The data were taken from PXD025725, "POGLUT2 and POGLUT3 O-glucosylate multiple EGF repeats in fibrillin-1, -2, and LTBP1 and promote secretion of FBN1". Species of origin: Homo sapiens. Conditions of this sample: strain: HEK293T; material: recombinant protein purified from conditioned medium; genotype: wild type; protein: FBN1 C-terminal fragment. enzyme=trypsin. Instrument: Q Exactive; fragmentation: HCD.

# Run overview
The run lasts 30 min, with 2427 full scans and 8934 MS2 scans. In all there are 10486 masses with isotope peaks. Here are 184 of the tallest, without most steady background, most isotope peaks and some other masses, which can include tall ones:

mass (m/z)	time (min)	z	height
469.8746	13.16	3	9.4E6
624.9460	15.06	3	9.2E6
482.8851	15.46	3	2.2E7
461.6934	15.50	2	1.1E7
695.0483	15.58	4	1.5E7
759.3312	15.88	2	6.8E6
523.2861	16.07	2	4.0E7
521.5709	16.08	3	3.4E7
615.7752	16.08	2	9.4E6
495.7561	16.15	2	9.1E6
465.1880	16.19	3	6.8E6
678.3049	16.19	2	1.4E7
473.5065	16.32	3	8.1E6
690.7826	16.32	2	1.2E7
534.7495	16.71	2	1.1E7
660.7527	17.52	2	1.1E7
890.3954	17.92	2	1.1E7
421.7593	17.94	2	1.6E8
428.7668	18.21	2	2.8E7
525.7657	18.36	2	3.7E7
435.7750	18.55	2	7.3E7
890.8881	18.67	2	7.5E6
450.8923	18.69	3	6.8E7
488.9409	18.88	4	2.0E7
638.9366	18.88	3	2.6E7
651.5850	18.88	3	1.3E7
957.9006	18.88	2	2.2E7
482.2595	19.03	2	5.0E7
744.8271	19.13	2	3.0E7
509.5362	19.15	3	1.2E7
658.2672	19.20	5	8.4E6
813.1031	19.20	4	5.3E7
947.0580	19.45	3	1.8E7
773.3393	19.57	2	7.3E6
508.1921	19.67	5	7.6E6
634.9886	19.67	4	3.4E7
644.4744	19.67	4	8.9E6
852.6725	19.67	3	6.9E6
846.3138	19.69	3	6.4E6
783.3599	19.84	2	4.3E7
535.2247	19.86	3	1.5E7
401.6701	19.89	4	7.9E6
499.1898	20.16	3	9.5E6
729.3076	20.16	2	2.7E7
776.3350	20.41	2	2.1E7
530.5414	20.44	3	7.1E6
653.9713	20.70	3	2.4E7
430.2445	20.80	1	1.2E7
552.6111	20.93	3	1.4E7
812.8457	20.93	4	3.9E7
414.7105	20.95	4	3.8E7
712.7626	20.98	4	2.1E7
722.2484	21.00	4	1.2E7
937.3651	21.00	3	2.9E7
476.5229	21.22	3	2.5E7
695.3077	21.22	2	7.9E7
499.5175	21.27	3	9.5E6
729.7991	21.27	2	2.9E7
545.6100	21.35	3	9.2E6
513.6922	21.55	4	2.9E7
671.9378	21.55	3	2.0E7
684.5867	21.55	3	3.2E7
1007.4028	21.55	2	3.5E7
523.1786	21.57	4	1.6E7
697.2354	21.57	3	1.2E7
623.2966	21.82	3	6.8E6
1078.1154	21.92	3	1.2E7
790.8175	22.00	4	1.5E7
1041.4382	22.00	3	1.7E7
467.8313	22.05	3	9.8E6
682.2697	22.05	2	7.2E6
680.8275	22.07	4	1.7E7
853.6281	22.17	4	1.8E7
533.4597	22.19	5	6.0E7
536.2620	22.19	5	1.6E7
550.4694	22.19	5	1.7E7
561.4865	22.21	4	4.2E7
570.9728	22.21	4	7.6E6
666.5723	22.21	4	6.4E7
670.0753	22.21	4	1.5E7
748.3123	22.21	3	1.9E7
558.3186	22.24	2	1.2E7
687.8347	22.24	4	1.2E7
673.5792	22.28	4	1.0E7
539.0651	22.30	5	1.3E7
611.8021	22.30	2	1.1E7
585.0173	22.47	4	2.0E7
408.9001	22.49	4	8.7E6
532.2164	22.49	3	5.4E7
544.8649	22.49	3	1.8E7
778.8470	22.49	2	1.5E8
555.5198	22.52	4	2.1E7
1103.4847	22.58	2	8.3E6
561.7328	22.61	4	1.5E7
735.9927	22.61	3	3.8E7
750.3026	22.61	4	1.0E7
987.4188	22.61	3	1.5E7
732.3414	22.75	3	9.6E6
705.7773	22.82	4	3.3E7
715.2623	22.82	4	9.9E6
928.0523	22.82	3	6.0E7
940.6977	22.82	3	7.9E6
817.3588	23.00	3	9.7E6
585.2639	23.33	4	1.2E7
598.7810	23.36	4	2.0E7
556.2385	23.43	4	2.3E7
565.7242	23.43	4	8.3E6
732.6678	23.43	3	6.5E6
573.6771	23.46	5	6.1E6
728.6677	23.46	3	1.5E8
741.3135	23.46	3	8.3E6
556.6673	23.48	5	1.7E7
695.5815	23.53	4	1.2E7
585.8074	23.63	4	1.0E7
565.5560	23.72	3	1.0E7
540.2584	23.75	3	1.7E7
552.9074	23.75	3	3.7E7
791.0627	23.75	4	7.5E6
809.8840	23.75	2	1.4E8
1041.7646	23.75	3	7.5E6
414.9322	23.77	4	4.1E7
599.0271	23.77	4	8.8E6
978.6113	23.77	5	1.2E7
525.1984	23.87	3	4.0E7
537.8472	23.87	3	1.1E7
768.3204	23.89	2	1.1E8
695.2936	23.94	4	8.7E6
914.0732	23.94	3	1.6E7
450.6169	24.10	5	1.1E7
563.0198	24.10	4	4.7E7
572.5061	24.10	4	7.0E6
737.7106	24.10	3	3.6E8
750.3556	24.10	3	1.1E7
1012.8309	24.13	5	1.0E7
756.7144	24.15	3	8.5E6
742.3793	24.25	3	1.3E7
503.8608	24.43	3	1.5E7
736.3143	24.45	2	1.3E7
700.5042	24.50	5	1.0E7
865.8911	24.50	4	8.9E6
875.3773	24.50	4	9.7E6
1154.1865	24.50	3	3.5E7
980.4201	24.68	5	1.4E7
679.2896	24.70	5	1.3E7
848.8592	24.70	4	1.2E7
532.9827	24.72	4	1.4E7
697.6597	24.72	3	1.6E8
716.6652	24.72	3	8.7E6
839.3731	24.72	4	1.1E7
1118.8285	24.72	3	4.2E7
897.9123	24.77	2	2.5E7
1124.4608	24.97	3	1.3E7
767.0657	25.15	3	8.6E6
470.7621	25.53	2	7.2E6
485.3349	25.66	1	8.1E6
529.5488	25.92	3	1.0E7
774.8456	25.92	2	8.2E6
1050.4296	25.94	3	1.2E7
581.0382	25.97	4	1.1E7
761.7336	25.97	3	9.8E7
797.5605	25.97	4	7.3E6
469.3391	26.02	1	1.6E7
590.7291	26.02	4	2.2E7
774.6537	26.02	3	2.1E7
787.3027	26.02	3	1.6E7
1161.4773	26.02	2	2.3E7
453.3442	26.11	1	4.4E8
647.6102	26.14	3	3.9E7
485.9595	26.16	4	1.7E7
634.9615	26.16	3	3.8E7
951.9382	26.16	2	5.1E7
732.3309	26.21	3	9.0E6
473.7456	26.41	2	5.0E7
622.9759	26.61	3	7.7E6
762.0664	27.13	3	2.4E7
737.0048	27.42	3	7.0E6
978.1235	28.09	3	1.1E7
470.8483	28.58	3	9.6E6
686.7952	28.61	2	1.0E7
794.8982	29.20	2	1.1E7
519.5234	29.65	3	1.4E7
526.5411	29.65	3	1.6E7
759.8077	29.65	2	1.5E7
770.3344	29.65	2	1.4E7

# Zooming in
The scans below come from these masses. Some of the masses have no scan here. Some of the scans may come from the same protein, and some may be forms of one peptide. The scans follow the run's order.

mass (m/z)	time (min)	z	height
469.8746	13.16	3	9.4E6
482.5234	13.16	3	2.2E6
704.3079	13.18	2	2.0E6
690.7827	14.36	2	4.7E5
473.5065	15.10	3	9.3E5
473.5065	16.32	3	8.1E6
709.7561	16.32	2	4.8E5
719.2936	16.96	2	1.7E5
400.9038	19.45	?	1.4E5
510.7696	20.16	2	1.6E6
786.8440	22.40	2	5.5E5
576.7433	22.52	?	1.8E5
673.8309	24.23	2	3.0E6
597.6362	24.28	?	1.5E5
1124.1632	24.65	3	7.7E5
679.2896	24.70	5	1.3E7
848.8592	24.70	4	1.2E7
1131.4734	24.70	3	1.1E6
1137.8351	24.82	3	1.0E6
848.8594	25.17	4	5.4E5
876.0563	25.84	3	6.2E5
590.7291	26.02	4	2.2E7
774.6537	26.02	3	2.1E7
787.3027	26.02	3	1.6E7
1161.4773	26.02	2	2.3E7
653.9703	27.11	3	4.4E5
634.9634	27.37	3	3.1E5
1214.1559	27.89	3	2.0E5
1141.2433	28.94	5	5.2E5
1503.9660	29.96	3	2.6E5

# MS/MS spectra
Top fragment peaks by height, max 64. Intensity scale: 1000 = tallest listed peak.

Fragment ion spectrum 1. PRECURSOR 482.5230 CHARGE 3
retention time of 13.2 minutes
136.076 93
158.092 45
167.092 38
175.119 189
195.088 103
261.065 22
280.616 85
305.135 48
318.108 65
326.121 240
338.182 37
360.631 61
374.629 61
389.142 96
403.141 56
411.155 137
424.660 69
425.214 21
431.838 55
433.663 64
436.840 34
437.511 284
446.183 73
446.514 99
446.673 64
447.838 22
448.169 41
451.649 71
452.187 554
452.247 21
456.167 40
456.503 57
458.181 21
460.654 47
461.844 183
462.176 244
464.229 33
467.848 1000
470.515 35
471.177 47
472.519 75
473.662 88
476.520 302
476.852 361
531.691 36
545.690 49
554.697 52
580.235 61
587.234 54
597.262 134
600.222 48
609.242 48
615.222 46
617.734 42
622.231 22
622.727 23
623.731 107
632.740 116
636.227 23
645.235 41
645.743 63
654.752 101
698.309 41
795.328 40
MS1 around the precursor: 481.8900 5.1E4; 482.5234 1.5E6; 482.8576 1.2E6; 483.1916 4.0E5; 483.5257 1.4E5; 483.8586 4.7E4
Possible peptides: unidentified

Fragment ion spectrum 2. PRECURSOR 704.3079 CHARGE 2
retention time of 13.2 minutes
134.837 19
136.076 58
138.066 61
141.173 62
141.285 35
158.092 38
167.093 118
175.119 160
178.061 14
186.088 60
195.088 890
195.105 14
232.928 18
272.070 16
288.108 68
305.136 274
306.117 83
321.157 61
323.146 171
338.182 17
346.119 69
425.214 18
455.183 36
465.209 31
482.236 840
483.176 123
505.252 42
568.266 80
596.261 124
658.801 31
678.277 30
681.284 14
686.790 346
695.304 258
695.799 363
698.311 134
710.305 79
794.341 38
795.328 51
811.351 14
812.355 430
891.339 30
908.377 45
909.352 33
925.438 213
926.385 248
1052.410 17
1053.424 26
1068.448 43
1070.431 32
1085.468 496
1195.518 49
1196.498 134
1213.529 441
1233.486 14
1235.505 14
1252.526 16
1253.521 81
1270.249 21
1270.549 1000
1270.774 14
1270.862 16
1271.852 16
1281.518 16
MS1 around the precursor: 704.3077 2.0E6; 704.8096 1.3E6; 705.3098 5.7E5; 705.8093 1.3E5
Possible peptides:
1) HGQC(+57.02)INTDGSYR (prob. 99%)
Assigned peaks: 136.076 (imm. Y), 158.092 (y1-NH3), 167.093 (a2), 175.119 (y1), 186.088 (int GQ), 195.088 (b2), 305.136 (b3-H2O), 306.117 (b3-NH3), 321.157 (y2-NH3), 323.146 (b3), 338.182 (y2), 346.119 (int GQC(+57.02)), 425.214 (y3), 455.183 (b8-NH3++), 465.209 (y4-NH3), 482.236 (y4), 483.176 (b4), 568.266 (a5), 596.261 (b5), 681.284 (y6-NH3), 695.304 (precursor-H2O++), 695.799 (precursor-NH3++), 698.311 (y6), 710.305 (b6), 794.341 (y7-H2O), 795.328 (y7-NH3), 811.351 (b7), 812.355 (y7), 908.377 (b8-H2O), 909.352 (b8-NH3), 925.438 (y8), 926.385 (b8), 1068.448 (y9-NH3), 1070.431 (b10), 1085.468 (y9), 1195.518 (y10-H2O), 1196.498 (y10-NH3), 1213.529 (y10), 1233.486 (b11), 1253.521 (y11-NH3), 1270.549 (y11)

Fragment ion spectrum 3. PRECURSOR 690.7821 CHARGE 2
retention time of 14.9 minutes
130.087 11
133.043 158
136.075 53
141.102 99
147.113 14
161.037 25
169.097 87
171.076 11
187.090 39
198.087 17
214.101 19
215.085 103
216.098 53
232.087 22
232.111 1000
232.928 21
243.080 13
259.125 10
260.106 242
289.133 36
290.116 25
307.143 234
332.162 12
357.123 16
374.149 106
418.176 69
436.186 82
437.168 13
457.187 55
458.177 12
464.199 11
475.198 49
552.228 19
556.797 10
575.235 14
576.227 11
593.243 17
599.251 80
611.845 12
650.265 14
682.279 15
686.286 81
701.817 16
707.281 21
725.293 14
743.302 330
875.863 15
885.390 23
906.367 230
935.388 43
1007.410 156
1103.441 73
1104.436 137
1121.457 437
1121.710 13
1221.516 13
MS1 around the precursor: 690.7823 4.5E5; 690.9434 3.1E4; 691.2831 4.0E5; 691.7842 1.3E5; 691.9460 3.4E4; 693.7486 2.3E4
Possible peptides:
1) C(+57.02)VNTYGSYEC(+57.02)K (prob. 99%)
Assigned peaks: 130.087 (y1-NH3), 133.043 (a1), 136.075 (imm. Y), 147.113 (y1), 198.087 (int NT-H2O), 216.098 (int NT), 232.111 (a2), 260.106 (b2), 289.133 (y2-H2O), 290.116 (y2-NH3), 307.143 (y2), 357.123 (b3-NH3), 374.149 (b3), 418.176 (y3-H2O), 436.186 (y3), 437.168 (int GSYE), 457.187 (b4-H2O), 475.198 (b4), 552.228 (y9-H2O++), 599.251 (y4), 686.286 (y5), 725.293 (y6-H2O), 743.302 (y6), 906.367 (y7), 1007.410 (y8), 1103.441 (y9-H2O), 1104.436 (y9-NH3), 1121.457 (y9)

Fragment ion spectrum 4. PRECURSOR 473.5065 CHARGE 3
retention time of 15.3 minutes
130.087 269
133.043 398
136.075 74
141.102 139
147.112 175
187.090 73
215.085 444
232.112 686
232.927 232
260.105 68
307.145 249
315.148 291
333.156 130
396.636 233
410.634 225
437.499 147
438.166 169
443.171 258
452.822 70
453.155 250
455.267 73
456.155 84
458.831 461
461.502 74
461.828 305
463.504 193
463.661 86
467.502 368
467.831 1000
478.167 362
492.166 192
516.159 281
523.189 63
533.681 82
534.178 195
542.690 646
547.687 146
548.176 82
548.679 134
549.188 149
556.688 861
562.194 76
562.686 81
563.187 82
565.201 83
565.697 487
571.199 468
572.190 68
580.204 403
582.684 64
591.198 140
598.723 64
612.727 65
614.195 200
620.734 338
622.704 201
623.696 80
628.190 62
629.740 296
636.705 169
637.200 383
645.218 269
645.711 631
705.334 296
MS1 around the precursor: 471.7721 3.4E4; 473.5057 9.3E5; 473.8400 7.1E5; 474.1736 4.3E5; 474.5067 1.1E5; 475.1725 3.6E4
Relative to scan 3, the neutral mass is about 37.95 Da heavier. The peaks in common include that scan's b2, y1 and y2. Shifted by that mass: that scan's y4 to 637.200.
Possible peptides:
1) C(+57.02)VNTYGSYEC(+57.02)K plus a calcium ion in place of two protons (+37.947 Da), site not determined (prob. 90%)
Assigned peaks: 130.087 (y1-NH3), 133.043 (a1), 136.075 (imm. Y), 147.112 (y1), 232.112 (a2), 260.105 (b2), 307.145 (y2), 463.661 (y7-H2O++), 467.502 (precursor-H2O+++), 467.831 (precursor-NH3+++), 523.189 (y8++), 571.199 (y9-H2O++), 580.204 (y9++), 620.734 (y10-H2O++), 629.740 (y10++), 637.200 (y4)

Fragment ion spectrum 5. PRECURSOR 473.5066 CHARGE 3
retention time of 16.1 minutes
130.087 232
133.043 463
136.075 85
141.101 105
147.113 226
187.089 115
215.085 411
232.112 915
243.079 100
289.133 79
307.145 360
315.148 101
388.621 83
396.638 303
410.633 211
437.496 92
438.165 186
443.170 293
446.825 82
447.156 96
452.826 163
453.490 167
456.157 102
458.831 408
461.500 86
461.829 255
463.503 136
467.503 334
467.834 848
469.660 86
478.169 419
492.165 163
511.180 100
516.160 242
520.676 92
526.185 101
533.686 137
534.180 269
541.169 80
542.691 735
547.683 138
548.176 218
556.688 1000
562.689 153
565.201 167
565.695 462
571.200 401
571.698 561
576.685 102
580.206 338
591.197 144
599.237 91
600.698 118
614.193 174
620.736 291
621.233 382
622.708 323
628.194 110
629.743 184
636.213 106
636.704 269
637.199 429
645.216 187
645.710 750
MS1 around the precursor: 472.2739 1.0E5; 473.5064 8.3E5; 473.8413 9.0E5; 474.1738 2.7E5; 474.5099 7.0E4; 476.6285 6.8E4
The same precursor as scan 4. Shared peaks include scan 4's y1, y2, y4, y9++ and y10++.
Possible peptides:
1) C(+57.02)VNTYGSYEC(+57.02)K with a calcium ion in place of two protons (+37.947 Da) (unlocalised) (prob. 90%)
Assigned peaks: 130.087 (y1-NH3), 133.043 (a1), 136.075 (imm. Y), 147.113 (y1), 232.112 (a2), 289.133 (y2-H2O), 307.145 (y2), 467.503 (precursor-H2O+++), 467.834 (precursor-NH3+++), 571.200 (y9-H2O++), 571.698 (y9-NH3++), 580.206 (y9++), 620.736 (y10-H2O++), 621.233 (b5-NH3), 629.743 (y10++), 637.199 (y4)

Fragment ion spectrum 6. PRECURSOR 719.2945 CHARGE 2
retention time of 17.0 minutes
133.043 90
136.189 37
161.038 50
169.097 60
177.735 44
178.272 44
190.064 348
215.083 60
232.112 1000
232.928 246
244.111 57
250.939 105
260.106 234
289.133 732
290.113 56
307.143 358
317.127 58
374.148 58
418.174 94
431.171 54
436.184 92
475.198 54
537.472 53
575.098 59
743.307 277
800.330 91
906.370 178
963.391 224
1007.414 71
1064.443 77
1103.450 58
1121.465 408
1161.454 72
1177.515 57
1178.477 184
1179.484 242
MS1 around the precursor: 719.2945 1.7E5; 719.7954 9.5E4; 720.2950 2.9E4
Possible peptides:
1) (+57.02)-C(+57.02)VNTYGSYEC(+57.02)K (prob. 35%)
2) C(+57.02)VNTYGSYE(+57.02)C(+57.02)K (prob. 10%)
3) something unlisted (prob. 55%)
The doubt is over which residue is modified.
Assigned peaks (best match): 133.043 (imm. C(cam)), 190.064 (a1), 289.133 (a2), 290.113 (y2-NH3), 307.143 (y2), 317.127 (b2), 418.174 (y3-H2O), 431.171 (b3), 436.184 (y3), 743.307 (y6), 906.370 (y7), 1007.414 (y8), 1103.450 (y9-H2O), 1121.465 (y9)

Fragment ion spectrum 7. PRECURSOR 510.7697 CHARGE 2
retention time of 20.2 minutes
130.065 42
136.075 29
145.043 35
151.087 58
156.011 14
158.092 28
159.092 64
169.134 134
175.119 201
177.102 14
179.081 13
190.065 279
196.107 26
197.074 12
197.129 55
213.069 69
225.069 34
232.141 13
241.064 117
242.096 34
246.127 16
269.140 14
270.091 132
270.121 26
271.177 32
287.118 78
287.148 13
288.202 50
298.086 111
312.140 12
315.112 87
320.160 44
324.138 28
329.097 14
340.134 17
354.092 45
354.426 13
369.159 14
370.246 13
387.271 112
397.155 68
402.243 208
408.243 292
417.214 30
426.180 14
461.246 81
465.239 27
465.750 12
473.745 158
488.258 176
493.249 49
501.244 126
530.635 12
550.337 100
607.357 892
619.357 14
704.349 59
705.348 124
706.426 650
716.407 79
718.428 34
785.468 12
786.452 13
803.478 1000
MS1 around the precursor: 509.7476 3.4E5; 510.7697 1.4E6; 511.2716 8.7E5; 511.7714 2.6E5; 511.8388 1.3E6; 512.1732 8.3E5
Possible peptides:
1) (+57.02)-C(+57.02)PVGYVLR (prob. 90%)
Assigned peaks: 136.075 (imm. Y), 158.092 (y1-NH3), 169.134 (int PV-CO), 175.119 (y1), 190.065 (a1), 197.129 (int PV), 271.177 (y2-NH3), 287.118 (a2), 288.202 (y2), 315.112 (b2), 320.160 (int VGY), 370.246 (y3-NH3), 387.271 (y3), 402.243 (y7++), 417.214 (int PVGY), 550.337 (y4), 607.357 (y5), 706.426 (y6), 786.452 (y7-NH3), 803.478 (y7)

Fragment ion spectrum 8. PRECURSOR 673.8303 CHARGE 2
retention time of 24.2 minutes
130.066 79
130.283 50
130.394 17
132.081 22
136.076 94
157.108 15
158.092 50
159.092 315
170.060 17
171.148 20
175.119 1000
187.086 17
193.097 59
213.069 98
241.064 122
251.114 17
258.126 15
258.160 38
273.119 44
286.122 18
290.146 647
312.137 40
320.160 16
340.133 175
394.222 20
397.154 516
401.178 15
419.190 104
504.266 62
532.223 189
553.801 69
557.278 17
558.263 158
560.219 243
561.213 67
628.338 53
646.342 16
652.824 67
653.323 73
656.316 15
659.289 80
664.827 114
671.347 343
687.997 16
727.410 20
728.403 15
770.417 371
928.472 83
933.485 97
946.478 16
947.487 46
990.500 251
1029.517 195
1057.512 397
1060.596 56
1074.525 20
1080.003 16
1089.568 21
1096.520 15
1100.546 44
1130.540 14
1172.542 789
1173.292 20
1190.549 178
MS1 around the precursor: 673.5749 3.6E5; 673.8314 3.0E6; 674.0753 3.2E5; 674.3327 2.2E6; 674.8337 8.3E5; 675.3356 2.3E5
Possible peptides:
1) C(+39.99)PVGYVLREDR (prob. 75%)
2) something unlisted (prob. 25%)
Assigned peaks: 136.076 (imm. Y), 157.108 (y1-H2O), 158.092 (y1-NH3), 175.119 (y1), 213.069 (a2), 241.064 (b2), 273.119 (y2-NH3), 290.146 (y2), 312.137 (a3), 320.160 (int VGY), 340.133 (b3), 394.222 (y6++), 397.154 (b4), 401.178 (y3-H2O), 419.190 (y3), 504.266 (y8++), 532.223 (a5), 553.801 (y9++), 557.278 (y4-H2O), 558.263 (y4-NH3), 560.219 (b5), 659.289 (b6), 664.827 (precursor-H2O++), 671.347 (y5-NH3), 770.417 (y6-NH3), 928.472 (b8), 933.485 (y7-NH3), 990.500 (y8-NH3), 1029.517 (a9), 1057.512 (b9), 1089.568 (y9-NH3), 1172.542 (b10)

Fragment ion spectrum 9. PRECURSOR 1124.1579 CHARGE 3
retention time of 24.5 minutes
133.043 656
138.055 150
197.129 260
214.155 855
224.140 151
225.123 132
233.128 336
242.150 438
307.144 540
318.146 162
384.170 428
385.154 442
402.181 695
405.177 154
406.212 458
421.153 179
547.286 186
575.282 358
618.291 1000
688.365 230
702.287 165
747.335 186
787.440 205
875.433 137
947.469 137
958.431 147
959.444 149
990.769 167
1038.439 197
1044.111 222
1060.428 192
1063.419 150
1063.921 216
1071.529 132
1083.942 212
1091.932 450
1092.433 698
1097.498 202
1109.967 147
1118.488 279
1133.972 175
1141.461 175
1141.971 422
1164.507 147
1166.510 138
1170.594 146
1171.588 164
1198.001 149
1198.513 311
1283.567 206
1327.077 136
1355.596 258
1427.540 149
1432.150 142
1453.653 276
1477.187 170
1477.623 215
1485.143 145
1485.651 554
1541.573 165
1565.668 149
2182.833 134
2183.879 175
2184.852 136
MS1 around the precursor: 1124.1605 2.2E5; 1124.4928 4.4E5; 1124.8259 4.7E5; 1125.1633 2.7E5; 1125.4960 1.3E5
Possible peptides:
1) QIC(+57.02)PYGSGIIVGPDDSAVDM(+15.99)DEC(+57.02)KEPDVC(+57.02)K (prob. 90%)
Assigned peaks: 133.043 (imm. C(cam)), 214.155 (a2), 224.140 (b2-H2O), 225.123 (b2-NH3), 242.150 (b2), 307.144 (y2), 318.146 (int PYG), 384.170 (b3-H2O), 385.154 (b3-NH3), 402.181 (b3), 405.177 (int PYGS), 406.212 (y3), 421.153 (int C(+57.02)PY), 575.282 (int PYGSGI), 618.291 (y5), 702.287 (b6-NH3), 747.335 (y6), 875.433 (y7), 958.431 (b9-H2O), 1063.419 (y18++), 1063.921 (y18++ 13C), 1071.529 (b10-H2O), 1091.932 (y19++), 1092.433 (y19++ 13C), 1118.488 (precursor-NH3+++), 1141.461 (y20++), 1141.971 (y20++ 13C), 1164.507 (y9), 1170.594 (b11-H2O), 1171.588 (b11-NH3), 1198.001 (y21++), 1485.143 (y27++), 1541.573 (y12), 2182.833 (y19)

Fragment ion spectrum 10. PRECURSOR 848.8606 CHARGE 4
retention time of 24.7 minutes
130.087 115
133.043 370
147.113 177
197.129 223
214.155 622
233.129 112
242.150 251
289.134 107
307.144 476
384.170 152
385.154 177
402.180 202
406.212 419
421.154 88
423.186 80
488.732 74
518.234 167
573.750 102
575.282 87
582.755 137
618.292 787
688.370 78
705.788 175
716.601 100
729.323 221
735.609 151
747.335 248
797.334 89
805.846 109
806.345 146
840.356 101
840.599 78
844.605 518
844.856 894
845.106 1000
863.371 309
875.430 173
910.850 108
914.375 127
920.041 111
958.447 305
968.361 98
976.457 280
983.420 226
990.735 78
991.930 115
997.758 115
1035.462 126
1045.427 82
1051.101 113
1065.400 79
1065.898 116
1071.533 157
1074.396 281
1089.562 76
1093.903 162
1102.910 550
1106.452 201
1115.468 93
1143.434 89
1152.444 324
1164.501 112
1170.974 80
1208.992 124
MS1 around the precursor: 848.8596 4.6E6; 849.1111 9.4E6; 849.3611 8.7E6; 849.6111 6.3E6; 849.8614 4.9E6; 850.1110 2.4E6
Compared with scan 9, the neutral mass is about 21.96 Da heavier. Shared peaks include scan 9's b2, b3, y2, y3, y5, y6, y7 and y9. Moved by the same mass, divided by the ion's charge: that scan's y18++ to 1074.396, y19++ to 1102.910, y20++ to 1152.444, y21++ to 1208.992.
Possible peptides:
1) QIC(+57.02)PYGSGIIVGPDDSAVDMDEC(+57.02)KEPDVC(+57.02)K + a calcium ion in place of two protons (+37.947 Da) (site open) (prob. 90%)
Assigned peaks: 130.087 (y1-NH3), 133.043 (imm. C(cam)), 147.113 (y1), 214.155 (a2), 242.150 (b2), 289.134 (y2-H2O), 307.144 (y2), 384.170 (b3-H2O), 385.154 (b3-NH3), 402.180 (b3), 406.212 (y3), 421.154 (int C(+57.02)PY), 518.234 (y8++), 573.750 (y9-H2O++), 575.282 (int PYGSGI), 582.755 (y9++), 618.292 (y5), 705.788 (y11++), 716.601 (y18+++), 729.323 (y6-H2O), 735.609 (y19+++), 747.335 (y6), 806.345 (b7), 844.605 (precursor-NH3++++), 844.856 (precursor-NH3++++ 13C), 845.106 (precursor-NH3++++ 13C2), 863.371 (b8), 875.430 (y7), 958.447 (b9-H2O), 968.361 (y16++), 976.457 (b9), 997.758 (y27+++), 1035.462 (y8), 1051.101 (y28+++), 1065.400 (y18-H2O++), 1065.898 (y18-H2O++ 13C), 1071.533 (b10-H2O), 1074.396 (y18++), 1093.903 (y19-H2O++), 1102.910 (y19++), 1143.434 (y20-H2O++), 1152.444 (y20++), 1164.501 (y9), 1208.992 (y21++)

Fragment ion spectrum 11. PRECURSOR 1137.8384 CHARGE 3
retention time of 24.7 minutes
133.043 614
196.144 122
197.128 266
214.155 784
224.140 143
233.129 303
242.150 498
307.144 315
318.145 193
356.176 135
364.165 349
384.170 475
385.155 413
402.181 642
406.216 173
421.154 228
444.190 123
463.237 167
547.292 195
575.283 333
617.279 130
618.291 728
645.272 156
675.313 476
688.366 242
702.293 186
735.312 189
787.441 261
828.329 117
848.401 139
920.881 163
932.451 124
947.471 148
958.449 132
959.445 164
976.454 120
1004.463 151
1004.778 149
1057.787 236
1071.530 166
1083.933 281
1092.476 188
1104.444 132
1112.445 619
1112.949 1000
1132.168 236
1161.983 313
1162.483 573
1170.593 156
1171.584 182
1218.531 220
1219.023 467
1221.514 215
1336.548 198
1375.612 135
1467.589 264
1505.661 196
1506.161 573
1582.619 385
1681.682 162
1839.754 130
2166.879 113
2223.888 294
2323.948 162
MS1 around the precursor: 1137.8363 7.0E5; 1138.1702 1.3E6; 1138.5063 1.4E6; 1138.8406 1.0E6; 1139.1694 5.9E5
Possible peptides:
1) QIC(+57.02)PYGSGIIVGPDDSAVDMDEC(+57.02)K(+57.02)EPDVC(+57.02)K (prob. 45%)
2) QIC(+57.02)PYGSGIIVGPDDSAVDMDEC(+57.02)KE(+57.02)PDVC(+57.02)K (prob. 10%)
3) QIC(+57.02)PYGSGIIVGPDDSAVDMDEC(+57.02)KEPD(+57.02)VC(+57.02)K (prob. 10%)
4) something unlisted (prob. 35%)
The doubt is over which residue is modified.
Assigned peaks (best match): 133.043 (imm. C(cam)), 214.155 (a2), 224.140 (b2-H2O), 242.150 (b2), 307.144 (y2), 318.145 (int PYG), 384.170 (b3-H2O), 385.155 (b3-NH3), 402.181 (b3), 406.216 (y3), 421.154 (int C(+57.02)PY), 575.283 (int PYGSGI), 618.291 (y5), 645.272 (b5-NH3), 702.293 (b6-NH3), 932.451 (y7), 958.449 (b9-H2O), 976.454 (b9), 1071.530 (b10-H2O), 1083.933 (y18++), 1092.476 (y8), 1112.445 (y19++), 1112.949 (y19++ 13C), 1132.168 (precursor-NH3+++), 1161.983 (y20++), 1162.483 (y20++ 13C), 1170.593 (b11-H2O), 1171.584 (b11-NH3), 1218.531 (y21++), 1219.023 (y21++ 13C), 1221.514 (y9), 1336.548 (y10), 1375.612 (y25++), 1467.589 (y11), 1505.661 (y27++), 1506.161 (y27++ 13C), 1582.619 (y12), 1681.682 (y13), 1839.754 (y15), 2166.879 (y18), 2223.888 (y19)

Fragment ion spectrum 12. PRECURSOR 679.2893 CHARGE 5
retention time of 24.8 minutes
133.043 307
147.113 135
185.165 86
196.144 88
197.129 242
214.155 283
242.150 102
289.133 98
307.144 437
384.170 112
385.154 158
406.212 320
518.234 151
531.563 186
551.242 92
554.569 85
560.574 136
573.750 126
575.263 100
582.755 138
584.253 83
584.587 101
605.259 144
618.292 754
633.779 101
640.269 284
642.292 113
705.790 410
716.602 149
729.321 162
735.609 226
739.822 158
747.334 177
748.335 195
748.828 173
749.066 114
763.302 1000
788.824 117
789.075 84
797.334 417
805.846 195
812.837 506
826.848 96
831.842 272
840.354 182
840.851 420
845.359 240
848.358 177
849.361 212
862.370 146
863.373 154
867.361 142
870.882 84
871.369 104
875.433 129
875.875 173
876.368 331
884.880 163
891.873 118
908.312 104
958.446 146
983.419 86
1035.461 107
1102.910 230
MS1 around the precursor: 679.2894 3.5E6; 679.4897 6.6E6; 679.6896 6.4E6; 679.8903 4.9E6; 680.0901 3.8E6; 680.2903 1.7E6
The same neutral mass as scan 10, in a different charge state and at about the same time. A modification may sit on another residue here, which would move the fragments between the two sites. The peaks in common include that scan's y7, y8, y8++, y9++, y11++, y18+++, y19++ and y19+++.
Possible peptides:
1) QIC(+57.02)PYGSGIIVGPDDSAVDMDEC(+57.02)KEPDVC(+57.02)K, carrying a calcium ion in place of two protons (+37.947 Da) at an undetermined site (prob. 90%)
Assigned peaks: 133.043 (imm. C(cam)), 147.113 (y1), 214.155 (a2), 242.150 (b2), 289.133 (y2-H2O), 307.144 (y2), 384.170 (b3-H2O), 385.154 (b3-NH3), 406.212 (y3), 518.234 (y8++), 573.750 (y9-H2O++), 582.755 (y9++), 618.292 (y5), 640.269 (y10++), 705.790 (y11++), 716.602 (y18+++), 729.321 (y6-H2O), 735.609 (y19+++), 747.334 (y6), 763.302 (y12++), 812.837 (y13++), 845.359 (b8-H2O), 848.358 (y14++), 863.373 (b8), 875.433 (y7), 891.873 (y15++), 958.446 (b9-H2O), 1035.461 (y8), 1102.910 (y19++)

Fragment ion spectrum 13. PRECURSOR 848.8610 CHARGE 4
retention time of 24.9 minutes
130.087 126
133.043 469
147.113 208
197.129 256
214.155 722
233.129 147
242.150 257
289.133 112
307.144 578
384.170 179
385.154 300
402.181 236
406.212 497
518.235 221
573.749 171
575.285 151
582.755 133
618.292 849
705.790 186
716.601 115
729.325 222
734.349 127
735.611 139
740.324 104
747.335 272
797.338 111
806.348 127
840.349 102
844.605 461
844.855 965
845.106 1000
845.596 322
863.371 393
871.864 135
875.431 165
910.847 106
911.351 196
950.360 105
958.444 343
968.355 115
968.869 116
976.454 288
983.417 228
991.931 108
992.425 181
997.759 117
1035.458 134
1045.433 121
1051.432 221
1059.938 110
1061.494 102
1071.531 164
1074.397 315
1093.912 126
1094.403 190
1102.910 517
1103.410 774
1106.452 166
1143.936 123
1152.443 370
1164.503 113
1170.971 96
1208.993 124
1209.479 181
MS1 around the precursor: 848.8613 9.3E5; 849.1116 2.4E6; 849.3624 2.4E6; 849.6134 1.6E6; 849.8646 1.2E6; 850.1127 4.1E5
Same precursor as scan 10 and at about the same time. The peaks in common include that scan's y16++, y18++, y18+++, y19++, y19+++, y20++, y21++ and y27+++.
Possible peptides:
1) QIC(+57.02)PYGSGIIVGPDDSAVDMDEC(+57.02)KEPDVC(+57.02)K + a calcium ion in place of two protons (+37.947 Da) (site open) (prob. 90%)
Assigned peaks: 130.087 (y1-NH3), 133.043 (imm. C(cam)), 147.113 (y1), 214.155 (a2), 242.150 (b2), 289.133 (y2-H2O), 307.144 (y2), 384.170 (b3-H2O), 385.154 (b3-NH3), 402.181 (b3), 406.212 (y3), 518.235 (y8++), 573.749 (y9-H2O++), 575.285 (int PYGSGI), 582.755 (y9++), 618.292 (y5), 705.790 (y11++), 716.601 (y18+++), 729.325 (y6-H2O), 735.611 (y19+++), 747.335 (y6), 806.348 (b7), 844.605 (precursor-NH3++++), 844.855 (precursor-NH3++++ 13C), 845.106 (precursor-NH3++++ 13C2), 863.371 (b8), 875.431 (y7), 958.444 (b9-H2O), 968.355 (y16++), 976.454 (b9), 997.759 (y27+++), 1035.458 (y8), 1071.531 (b10-H2O), 1074.397 (y18++), 1093.912 (y19-H2O++), 1094.403 (y19-NH3++), 1102.910 (y19++), 1103.410 (y19++ 13C), 1143.936 (y20-NH3++), 1152.443 (y20++), 1164.503 (y9), 1208.993 (y21++)

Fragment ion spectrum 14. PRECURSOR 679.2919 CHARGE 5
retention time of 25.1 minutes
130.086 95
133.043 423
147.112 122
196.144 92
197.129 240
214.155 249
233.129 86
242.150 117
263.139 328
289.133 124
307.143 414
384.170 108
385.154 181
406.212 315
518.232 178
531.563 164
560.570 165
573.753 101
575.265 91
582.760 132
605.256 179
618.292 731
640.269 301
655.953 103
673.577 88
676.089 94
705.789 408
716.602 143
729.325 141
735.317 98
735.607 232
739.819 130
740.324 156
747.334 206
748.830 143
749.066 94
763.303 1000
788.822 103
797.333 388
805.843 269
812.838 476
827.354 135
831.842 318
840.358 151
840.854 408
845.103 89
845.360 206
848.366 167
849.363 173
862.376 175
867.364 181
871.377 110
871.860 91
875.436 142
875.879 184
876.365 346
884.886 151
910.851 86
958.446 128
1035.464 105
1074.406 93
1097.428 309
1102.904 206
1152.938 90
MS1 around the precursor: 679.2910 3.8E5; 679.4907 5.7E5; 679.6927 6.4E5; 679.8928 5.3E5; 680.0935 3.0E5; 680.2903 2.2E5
Same neutral mass as scan 13, in a different charge state and at about the same time. A modification may sit on another residue here, which would move the fragments between the two sites. Shared peaks include scan 13's y8, y8++, y9++, y11++, y18++, y18+++, y19++ and y19+++.
Possible peptides:
1) QIC(+57.02)PYGSGIIVGPDDSAVDMDEC(+57.02)KEPDVC(+57.02)K plus a potassium ion in place of a proton (+37.956 Da), site not determined (prob. 90%)
Assigned peaks: 130.086 (y1-NH3), 133.043 (imm. C(cam)), 147.112 (y1), 214.155 (a2), 242.150 (b2), 289.133 (y2-H2O), 307.143 (y2), 384.170 (b3-H2O), 385.154 (b3-NH3), 406.212 (y3), 518.232 (y8++), 573.753 (y9-H2O++), 582.760 (y9++), 618.292 (y5), 640.269 (y10++), 705.789 (y11++), 716.602 (y18+++), 729.325 (y6-H2O), 735.607 (y19+++), 747.334 (y6), 763.303 (y12++), 812.838 (y13++), 845.360 (b8-H2O), 848.366 (y14++), 875.436 (y7), 958.446 (b9-H2O), 1035.464 (y8), 1074.406 (y18++), 1102.904 (y19++)

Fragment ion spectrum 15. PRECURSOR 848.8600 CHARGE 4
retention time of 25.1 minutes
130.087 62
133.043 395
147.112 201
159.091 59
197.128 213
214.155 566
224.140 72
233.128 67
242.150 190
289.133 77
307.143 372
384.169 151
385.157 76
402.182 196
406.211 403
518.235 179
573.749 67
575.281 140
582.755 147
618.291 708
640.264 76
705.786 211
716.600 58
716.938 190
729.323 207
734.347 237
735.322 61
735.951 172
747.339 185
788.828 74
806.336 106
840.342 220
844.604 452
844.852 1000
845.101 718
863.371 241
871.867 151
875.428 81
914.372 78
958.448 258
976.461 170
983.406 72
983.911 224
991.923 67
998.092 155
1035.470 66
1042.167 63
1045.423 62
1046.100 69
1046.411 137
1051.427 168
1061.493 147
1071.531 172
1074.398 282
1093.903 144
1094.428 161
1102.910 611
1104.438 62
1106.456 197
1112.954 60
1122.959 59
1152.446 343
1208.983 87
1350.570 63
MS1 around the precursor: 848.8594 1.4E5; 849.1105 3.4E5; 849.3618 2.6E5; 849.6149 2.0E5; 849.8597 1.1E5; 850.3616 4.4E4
Same neutral mass as scan 12, at another charge and at about the same time. A modification may sit on another residue here, which would move the fragments between the two sites. Shared peaks include scan 12's y7, y8, y8++, y9++, y10++, y11++, y18+++ and y19++.
Possible peptides:
1) QIC(+57.02)PYGSGIIVGPDDSAVDMDEC(+57.02)KEPDVC(+57.02)K plus a calcium ion in place of two protons (+37.947 Da), site not determined (prob. 90%)
Assigned peaks: 130.087 (y1-NH3), 133.043 (imm. C(cam)), 147.112 (y1), 214.155 (a2), 224.140 (b2-H2O), 242.150 (b2), 289.133 (y2-H2O), 307.143 (y2), 384.169 (b3-H2O), 385.157 (b3-NH3), 402.182 (b3), 406.211 (y3), 518.235 (y8++), 573.749 (y9-H2O++), 575.281 (int PYGSGI), 582.755 (y9++), 618.291 (y5), 640.264 (y10++), 705.786 (y11++), 716.600 (y18+++), 729.323 (y6-H2O), 747.339 (y6), 844.604 (precursor-NH3++++), 844.852 (precursor-NH3++++ 13C), 845.101 (precursor-NH3++++ 13C2), 863.371 (b8), 875.428 (y7), 958.448 (b9-H2O), 976.461 (b9), 1035.470 (y8), 1071.531 (b10-H2O), 1074.398 (y18++), 1093.903 (y19-H2O++), 1102.910 (y19++), 1152.446 (y20++), 1208.983 (y21++)

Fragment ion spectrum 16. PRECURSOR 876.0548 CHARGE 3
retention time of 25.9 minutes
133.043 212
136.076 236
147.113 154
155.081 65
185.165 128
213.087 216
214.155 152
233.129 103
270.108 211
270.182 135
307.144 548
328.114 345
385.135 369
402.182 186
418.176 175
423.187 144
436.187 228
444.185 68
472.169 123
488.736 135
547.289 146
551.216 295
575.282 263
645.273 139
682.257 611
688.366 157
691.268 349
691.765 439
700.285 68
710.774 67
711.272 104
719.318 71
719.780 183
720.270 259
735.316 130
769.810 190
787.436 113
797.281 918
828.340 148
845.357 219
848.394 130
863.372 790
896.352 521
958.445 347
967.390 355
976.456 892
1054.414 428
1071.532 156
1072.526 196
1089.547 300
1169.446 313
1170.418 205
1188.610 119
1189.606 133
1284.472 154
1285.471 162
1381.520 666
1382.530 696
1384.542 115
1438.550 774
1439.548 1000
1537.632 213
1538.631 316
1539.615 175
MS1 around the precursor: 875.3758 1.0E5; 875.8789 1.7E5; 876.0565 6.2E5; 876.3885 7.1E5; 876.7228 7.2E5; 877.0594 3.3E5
Against scan 9, the neutral mass is about 744.31 Da lighter. Recurring here: that scan's b3 and y2. Shifted by that mass, divided by the ion's charge: that scan's y12 to 797.281 (y6 here), y18++ to 691.268 (y12++ here), y19 to 1438.550 (y13 here), y19++ to 719.780 (y13++ here).
Possible peptides:
1) QIC(+57.02)PYGSGIIVGPDDSAVDMDEC(+57.02)K (prob. 99%)
Assigned peaks: 133.043 (imm. C(cam)), 136.076 (imm. Y), 147.113 (y1), 155.081 (int GP), 213.087 (int PD), 214.155 (a2), 270.108 (int GPD), 270.182 (int IVG), 307.144 (y2), 328.114 (int PDD), 385.135 (int GPDD), 402.182 (b3), 418.176 (y3-H2O), 436.187 (y3), 551.216 (y4), 575.282 (int PYGSGI), 645.273 (b5-NH3), 682.257 (y5), 691.268 (y12++), 691.765 (y12++ 13C), 710.774 (y13-H2O++), 711.272 (y13-NH3++), 719.318 (b6), 719.780 (y13++), 797.281 (y6), 845.357 (b8-H2O), 863.372 (b8), 896.352 (y7), 958.445 (b9-H2O), 967.390 (y8), 976.456 (b9), 1054.414 (y9), 1071.532 (b10-H2O), 1072.526 (b10-NH3), 1089.547 (b10), 1169.446 (y10), 1188.610 (b11), 1189.606 (b11 13C), 1284.472 (y11), 1285.471 (y11 13C), 1381.520 (y12), 1382.530 (y12 13C), 1438.550 (y13), 1439.548 (y13 13C), 1537.632 (y14), 1538.631 (y14 13C)

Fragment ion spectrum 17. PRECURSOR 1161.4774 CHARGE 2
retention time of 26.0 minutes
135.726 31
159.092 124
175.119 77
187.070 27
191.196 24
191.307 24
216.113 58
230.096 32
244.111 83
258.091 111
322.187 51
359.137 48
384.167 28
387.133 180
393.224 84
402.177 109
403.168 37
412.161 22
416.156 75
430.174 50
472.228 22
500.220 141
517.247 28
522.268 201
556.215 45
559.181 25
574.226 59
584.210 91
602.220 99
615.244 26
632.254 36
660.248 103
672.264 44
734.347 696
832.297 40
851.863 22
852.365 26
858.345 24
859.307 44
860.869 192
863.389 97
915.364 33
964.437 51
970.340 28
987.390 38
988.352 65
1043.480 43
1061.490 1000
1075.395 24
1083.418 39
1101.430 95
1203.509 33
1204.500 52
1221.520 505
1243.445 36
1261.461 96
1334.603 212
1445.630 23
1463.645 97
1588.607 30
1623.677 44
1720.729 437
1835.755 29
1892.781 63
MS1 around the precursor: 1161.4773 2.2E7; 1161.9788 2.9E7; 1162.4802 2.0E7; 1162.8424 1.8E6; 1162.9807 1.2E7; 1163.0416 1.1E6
Possible peptides:
1) GEGWGDPC(+57.02)ELC(+57.02)PTEPDEAFR (prob. 99%)
Assigned peaks: 159.092 (imm. W), 175.119 (y1), 187.070 (b2), 230.096 (int PC(+57.02)-CO), 258.091 (int PC(+57.02)), 322.187 (y2), 359.137 (int WGD), 387.133 (int PC(+57.02)E), 393.224 (y3), 402.177 (a4), 403.168 (int C(+57.02)EL), 412.161 (b4-H2O), 416.156 (int GWGD), 430.174 (b4), 500.220 (int PC(+57.02)EL), 522.268 (y4), 574.226 (a6), 584.210 (b6-H2O), 602.220 (b6), 660.248 (int PC(+57.02)ELC(+57.02)), 734.347 (y6), 851.863 (y14-H2O++), 852.365 (y14-H2O++ 13C), 859.307 (b8), 860.869 (y14++), 863.389 (y7), 964.437 (y8), 970.340 (b9-H2O), 988.352 (b9), 1043.480 (y9-H2O), 1061.490 (y9), 1083.418 (b10-H2O), 1101.430 (b10), 1203.509 (y10-H2O), 1204.500 (y10-NH3), 1221.520 (y10), 1243.445 (b11-H2O), 1261.461 (b11), 1334.603 (y11), 1445.630 (y12-H2O), 1463.645 (y12), 1588.607 (b14), 1623.677 (y13), 1720.729 (y14), 1835.755 (y15), 1892.781 (y16)

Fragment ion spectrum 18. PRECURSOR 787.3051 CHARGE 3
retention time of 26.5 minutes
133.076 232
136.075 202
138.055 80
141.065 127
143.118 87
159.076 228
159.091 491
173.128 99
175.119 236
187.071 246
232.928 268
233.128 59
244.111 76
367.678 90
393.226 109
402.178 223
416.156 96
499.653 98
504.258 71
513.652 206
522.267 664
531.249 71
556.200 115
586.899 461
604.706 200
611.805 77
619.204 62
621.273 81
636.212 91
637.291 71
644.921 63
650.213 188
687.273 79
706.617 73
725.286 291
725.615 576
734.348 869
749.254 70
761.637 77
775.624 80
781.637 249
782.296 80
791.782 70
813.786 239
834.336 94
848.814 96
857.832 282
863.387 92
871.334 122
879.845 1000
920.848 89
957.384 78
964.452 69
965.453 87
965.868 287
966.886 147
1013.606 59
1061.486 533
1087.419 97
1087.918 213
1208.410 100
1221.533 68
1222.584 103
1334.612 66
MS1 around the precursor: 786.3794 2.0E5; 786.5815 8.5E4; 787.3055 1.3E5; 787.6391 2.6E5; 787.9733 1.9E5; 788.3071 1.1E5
Relative to scan 17, the neutral mass is about 37.95 Da heavier. Recurring here: scan 17's y1, y3, y4, y6, y7, y9, y10 and y11. Shifted by that mass, divided by the ion's charge: scan 17's y14++ to 879.845.
Possible peptides:
1) GEGWGDPC(+57.02)ELC(+57.02)PTEPDEAFR with a potassium ion in place of a proton (+37.956 Da) (unlocalised) (prob. 90%)
Assigned peaks: 159.076 (a2), 159.091 (imm. W), 175.119 (y1), 187.071 (b2), 367.678 (y6++), 393.226 (y3), 416.156 (int GWGD), 504.258 (y4-H2O), 522.267 (y4), 531.249 (y9++), 637.291 (y5), 725.286 (y18+++), 725.615 (y18+++ 13C), 734.348 (y6), 781.637 (precursor-NH3+++), 863.387 (y7), 871.334 (y14-NH3++), 879.845 (y14++), 965.868 (y16++), 1061.486 (y9), 1087.419 (y18++), 1087.918 (y18++ 13C), 1221.533 (y10), 1334.612 (y11)

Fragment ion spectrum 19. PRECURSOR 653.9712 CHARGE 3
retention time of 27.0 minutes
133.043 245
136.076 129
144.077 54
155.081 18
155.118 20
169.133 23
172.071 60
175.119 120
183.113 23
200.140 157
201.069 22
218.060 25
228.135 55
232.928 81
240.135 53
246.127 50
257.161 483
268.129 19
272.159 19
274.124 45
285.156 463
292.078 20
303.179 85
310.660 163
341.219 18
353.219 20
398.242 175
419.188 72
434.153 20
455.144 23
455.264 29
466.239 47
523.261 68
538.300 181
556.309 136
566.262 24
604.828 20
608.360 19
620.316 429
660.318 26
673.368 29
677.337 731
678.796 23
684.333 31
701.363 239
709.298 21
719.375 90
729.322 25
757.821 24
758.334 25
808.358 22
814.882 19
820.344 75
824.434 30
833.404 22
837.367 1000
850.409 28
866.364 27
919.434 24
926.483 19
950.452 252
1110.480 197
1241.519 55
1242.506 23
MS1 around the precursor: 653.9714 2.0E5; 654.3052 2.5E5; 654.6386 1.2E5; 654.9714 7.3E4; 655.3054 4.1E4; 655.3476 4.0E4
Possible peptides:
1) (+57.02)-NLIGTYMC(+57.02)IC(+57.02)GPGYQR (prob. 90%)
Assigned peaks: 133.043 (imm. C(cam)), 136.076 (imm. Y), 144.077 (a1), 155.081 (int GP), 172.071 (b1), 175.119 (y1), 218.060 (int C(+57.02)G), 246.127 (int C(+57.02)I-CO), 257.161 (a2), 268.129 (b2-NH3), 272.159 (int IGT), 274.124 (int C(+57.02)I), 285.156 (b2), 292.078 (int MC(+57.02)), 303.179 (y2), 310.660 (y5++), 398.242 (b3), 419.188 (y7++), 434.153 (int C(+57.02)IC(+57.02)), 455.144 (int YMC(+57.02)), 455.264 (b4), 466.239 (y3), 523.261 (y4), 538.300 (b5-H2O), 556.309 (b5), 620.316 (y5), 660.318 (y6-NH3), 677.337 (y6), 701.363 (b6-H2O), 719.375 (b6), 820.344 (y7-NH3), 837.367 (y7), 850.409 (b7), 950.452 (y8), 1110.480 (y9), 1241.519 (y10)

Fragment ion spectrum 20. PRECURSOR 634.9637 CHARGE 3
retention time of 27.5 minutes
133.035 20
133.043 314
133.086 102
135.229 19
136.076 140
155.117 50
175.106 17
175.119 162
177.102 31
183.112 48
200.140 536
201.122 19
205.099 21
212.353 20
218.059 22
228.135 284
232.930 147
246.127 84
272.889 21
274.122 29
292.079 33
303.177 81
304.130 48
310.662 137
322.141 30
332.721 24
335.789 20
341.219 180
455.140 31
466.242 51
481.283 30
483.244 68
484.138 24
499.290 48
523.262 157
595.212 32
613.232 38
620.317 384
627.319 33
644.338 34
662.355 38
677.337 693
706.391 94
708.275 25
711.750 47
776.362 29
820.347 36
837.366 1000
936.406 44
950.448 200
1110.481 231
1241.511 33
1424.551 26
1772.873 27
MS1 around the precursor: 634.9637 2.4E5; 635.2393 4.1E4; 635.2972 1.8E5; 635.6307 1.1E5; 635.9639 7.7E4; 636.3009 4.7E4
Relative to scan 19, this peptide measures about 57.02 Da lighter. The peaks in common include scan 19's y4, y5, y5++, y6, y7, y8, y9 and y10. Shifted by that mass: that scan's b2 to 228.135, b3 to 341.219, b5 to 499.290, b6 to 662.355.
Possible peptides:
1) NLIGTYMC(+57.02)IC(+57.02)GPGYQR (prob. 99%)
Assigned peaks: 133.043 (imm. C(cam)), 136.076 (imm. Y), 175.119 (y1), 200.140 (a2), 218.059 (int C(+57.02)G), 228.135 (b2), 246.127 (int C(+57.02)I-CO), 274.122 (int C(+57.02)I), 292.079 (int MC(+57.02)), 303.177 (y2), 304.130 (int GTY-H2O), 310.662 (y5++), 322.141 (int GTY), 341.219 (b3), 455.140 (int YMC(+57.02)), 466.242 (y3), 481.283 (b5-H2O), 499.290 (b5), 523.262 (y4), 620.317 (y5), 644.338 (b6-H2O), 662.355 (b6), 677.337 (y6), 776.362 (b7-NH3), 820.347 (y7-NH3), 837.366 (y7), 936.406 (b8-NH3), 950.448 (y8), 1110.481 (y9), 1241.511 (y10)

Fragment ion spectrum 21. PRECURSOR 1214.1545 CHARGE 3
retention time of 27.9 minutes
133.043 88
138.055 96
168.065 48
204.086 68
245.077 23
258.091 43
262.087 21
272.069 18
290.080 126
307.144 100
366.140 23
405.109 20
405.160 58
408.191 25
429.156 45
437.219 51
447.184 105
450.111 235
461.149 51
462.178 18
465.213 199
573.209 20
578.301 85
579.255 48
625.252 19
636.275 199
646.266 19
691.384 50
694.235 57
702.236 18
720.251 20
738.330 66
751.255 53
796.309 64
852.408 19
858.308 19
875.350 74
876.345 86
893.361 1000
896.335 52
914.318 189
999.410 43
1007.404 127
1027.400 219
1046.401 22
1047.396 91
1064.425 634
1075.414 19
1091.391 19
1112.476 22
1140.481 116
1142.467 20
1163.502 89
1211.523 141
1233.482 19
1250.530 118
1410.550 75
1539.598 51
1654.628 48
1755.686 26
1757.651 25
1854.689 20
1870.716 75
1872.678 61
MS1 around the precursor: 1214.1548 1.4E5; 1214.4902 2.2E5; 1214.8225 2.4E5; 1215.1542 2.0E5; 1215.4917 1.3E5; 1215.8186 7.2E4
Possible peptides:
1) C(+57.02)EC(+57.02)PFGYILAGNEC(+57.02)VDTDEC(+57.02)SVGNPC(+57.02)GNGTC(+57.02)K (prob. 90%)
Assigned peaks: 133.043 (a1), 245.077 (int DE), 258.091 (int C(+57.02)P), 262.087 (a2), 272.069 (b2-H2O), 290.080 (b2), 307.144 (y2), 405.109 (int DEC(+57.02)), 405.160 (int C(+57.02)PF), 408.191 (y3), 429.156 (int GNPC(+57.02)), 447.184 (y8++), 450.111 (b3), 461.149 (int GNEC(+57.02)), 462.178 (int C(+57.02)PFG), 465.213 (y4), 578.301 (int PFGYI), 579.255 (y5), 636.275 (y6), 691.384 (int PFGYIL), 694.235 (b5), 751.255 (b6), 796.309 (y7), 875.350 (y8-H2O), 893.361 (y8), 914.318 (b7), 999.410 (a8), 1007.404 (y9), 1027.400 (b8), 1047.396 (y10-NH3), 1064.425 (y10), 1140.481 (b9), 1163.502 (y11), 1211.523 (b10), 1250.530 (y12), 1410.550 (y13), 1539.598 (y14), 1654.628 (y15), 1755.686 (y16), 1870.716 (y17)

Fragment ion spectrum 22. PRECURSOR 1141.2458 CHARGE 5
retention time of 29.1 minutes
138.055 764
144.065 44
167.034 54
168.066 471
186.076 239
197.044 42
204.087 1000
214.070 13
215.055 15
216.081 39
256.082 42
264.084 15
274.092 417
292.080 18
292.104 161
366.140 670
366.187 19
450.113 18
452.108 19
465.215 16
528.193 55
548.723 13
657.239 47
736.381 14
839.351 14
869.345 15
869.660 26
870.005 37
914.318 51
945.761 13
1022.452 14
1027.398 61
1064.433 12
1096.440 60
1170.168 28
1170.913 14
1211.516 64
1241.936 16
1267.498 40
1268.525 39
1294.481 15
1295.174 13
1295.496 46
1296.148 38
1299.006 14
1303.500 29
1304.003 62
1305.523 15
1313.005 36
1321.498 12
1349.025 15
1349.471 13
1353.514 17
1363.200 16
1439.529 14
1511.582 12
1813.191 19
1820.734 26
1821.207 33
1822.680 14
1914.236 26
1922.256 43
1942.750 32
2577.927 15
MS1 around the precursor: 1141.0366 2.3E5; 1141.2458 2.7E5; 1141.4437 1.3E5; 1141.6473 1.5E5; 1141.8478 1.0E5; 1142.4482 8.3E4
Possible peptides:
1) C(+57.02)EC(+57.02)PFGYILAGNEC(+57.02)VDTDEC(+57.02)SVGNPC(+57.02)GNGTC(+57.02)K, glycosylated (about 2061 Da of glycan, composition uncertain), taking the precursor as the M+1 isotope peak (prob. 90%)
Assigned peaks: 138.055 (oxonium HexNAc fragment), 144.065 (oxonium HexNAc fragment), 168.066 (oxonium HexNAc-2H2O), 186.076 (oxonium HexNAc-H2O), 204.087 (oxonium HexNAc), 366.140 (oxonium HexHexNAc), 450.113 (b3), 465.215 (y4), 528.193 (oxonium Hex2HexNAc), 869.345 (y16-H2O++), 914.318 (b7), 1027.398 (b8), 1064.433 (y10), 1211.516 (b10), 1268.525 (b11), 1299.006 (y24-NH3++), 1511.582 (Y5+++), 1820.734 (Y0++), 1922.256 (Y1++)

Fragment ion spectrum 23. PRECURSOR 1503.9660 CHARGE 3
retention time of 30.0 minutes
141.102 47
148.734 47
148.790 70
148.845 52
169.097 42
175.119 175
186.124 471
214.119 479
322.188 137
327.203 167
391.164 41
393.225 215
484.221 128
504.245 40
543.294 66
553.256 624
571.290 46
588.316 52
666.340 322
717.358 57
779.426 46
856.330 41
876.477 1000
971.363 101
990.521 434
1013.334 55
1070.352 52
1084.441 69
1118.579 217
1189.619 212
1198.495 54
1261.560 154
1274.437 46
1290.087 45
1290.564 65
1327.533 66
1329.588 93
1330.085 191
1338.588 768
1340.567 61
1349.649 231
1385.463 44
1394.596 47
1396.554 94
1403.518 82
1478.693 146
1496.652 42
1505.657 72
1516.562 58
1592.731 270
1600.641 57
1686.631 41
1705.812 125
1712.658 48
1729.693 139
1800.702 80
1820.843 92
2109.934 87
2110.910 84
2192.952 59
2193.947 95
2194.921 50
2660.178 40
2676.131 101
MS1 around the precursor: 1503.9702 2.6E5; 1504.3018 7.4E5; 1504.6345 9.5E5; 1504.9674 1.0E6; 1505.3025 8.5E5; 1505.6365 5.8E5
Possible peptides: no confident match

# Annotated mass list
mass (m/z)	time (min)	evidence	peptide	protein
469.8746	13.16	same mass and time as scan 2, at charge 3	HGQC(+57.02)INTDGSYR	FBN1
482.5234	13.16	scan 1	unknown	-
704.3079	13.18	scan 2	HGQC(+57.02)INTDGSYR	FBN1
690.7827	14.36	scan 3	C(+57.02)VNTYGSYEC(+57.02)K	FBN1
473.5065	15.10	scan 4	C(+57.02)VNTYGSYEC(+57.02)K and a calcium ion in place of two protons (+37.947 Da), position not fixed by the fragments	FBN1
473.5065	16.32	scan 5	C(+57.02)VNTYGSYEC(+57.02)K and a calcium ion in place of two protons (+37.947 Da), position not fixed by the fragments	FBN1
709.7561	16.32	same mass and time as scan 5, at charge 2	C(+57.02)VNTYGSYEC(+57.02)K + a calcium ion in place of two protons (+37.947 Da) (site open)	FBN1
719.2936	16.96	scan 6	(+57.02)-C(+57.02)VNTYGSYEC(+57.02)K (only a guess)	FBN1, if the peptide is right
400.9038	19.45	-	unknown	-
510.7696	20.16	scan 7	(+57.02)-C(+57.02)PVGYVLR	FBN1
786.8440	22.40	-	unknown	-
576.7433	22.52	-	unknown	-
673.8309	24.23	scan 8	C(+39.99)PVGYVLREDR (uncertain)	FBN1, if the peptide is right
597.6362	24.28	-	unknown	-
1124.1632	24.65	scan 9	QIC(+57.02)PYGSGIIVGPDDSAVDM(+15.99)DEC(+57.02)KEPDVC(+57.02)K	FBN1
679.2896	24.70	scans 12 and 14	QIC(+57.02)PYGSGIIVGPDDSAVDMDEC(+57.02)KEPDVC(+57.02)K with a calcium ion in place of two protons (+37.947 Da); the site is not settled	FBN1
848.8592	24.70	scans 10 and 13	QIC(+57.02)PYGSGIIVGPDDSAVDMDEC(+57.02)KEPDVC(+57.02)K and a calcium ion in place of two protons (+37.947 Da), position not fixed by the fragments	FBN1
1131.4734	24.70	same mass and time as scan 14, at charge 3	QIC(+57.02)PYGSGIIVGPDDSAVDMDEC(+57.02)KEPDVC(+57.02)K and a potassium ion in place of a proton (+37.956 Da), position not fixed by the fragments	FBN1
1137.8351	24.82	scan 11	QIC(+57.02)PYGSGIIVGPDDSAVDMDEC(+57.02)K(+57.02)EPDVC(+57.02)K (only a guess)	FBN1, if the peptide is right
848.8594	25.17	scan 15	QIC(+57.02)PYGSGIIVGPDDSAVDMDEC(+57.02)KEPDVC(+57.02)K with a calcium ion in place of two protons (+37.947 Da) (unlocalised)	FBN1
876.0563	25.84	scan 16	QIC(+57.02)PYGSGIIVGPDDSAVDMDEC(+57.02)K	FBN1
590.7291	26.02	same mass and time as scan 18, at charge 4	GEGWGDPC(+57.02)ELC(+57.02)PTEPDEAFR with a potassium ion in place of a proton (+37.956 Da) (unlocalised)	FBN1
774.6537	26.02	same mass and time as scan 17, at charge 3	GEGWGDPC(+57.02)ELC(+57.02)PTEPDEAFR	FBN1
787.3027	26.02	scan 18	GEGWGDPC(+57.02)ELC(+57.02)PTEPDEAFR and a potassium ion in place of a proton (+37.956 Da), position not fixed by the fragments	FBN1
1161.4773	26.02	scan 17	GEGWGDPC(+57.02)ELC(+57.02)PTEPDEAFR	FBN1
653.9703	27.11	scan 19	(+57.02)-NLIGTYMC(+57.02)IC(+57.02)GPGYQR	FBN1
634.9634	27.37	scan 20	NLIGTYMC(+57.02)IC(+57.02)GPGYQR	FBN1
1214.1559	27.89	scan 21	C(+57.02)EC(+57.02)PFGYILAGNEC(+57.02)VDTDEC(+57.02)SVGNPC(+57.02)GNGTC(+57.02)K	FBN1
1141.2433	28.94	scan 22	C(+57.02)EC(+57.02)PFGYILAGNEC(+57.02)VDTDEC(+57.02)SVGNPC(+57.02)GNGTC(+57.02)K carrying about 2061 Da of N-glycan of unsettled composition, taking the precursor as the M+1 isotope peak	FBN1
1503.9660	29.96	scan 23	unknown	-

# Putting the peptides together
- Scans 2, 3, 4, 5, 7, 9, 10, 12, 13, 14, 15, 16, 17, 18, 19, 20, 21 and 22: 8 peptides of Fibrillin-1 (FBN1, P35555). These scans cover residues 2089-2182, 2221-2239 and 2267-2282 of its 2871 residues. Scans 6, 8 and 11 may belong here too.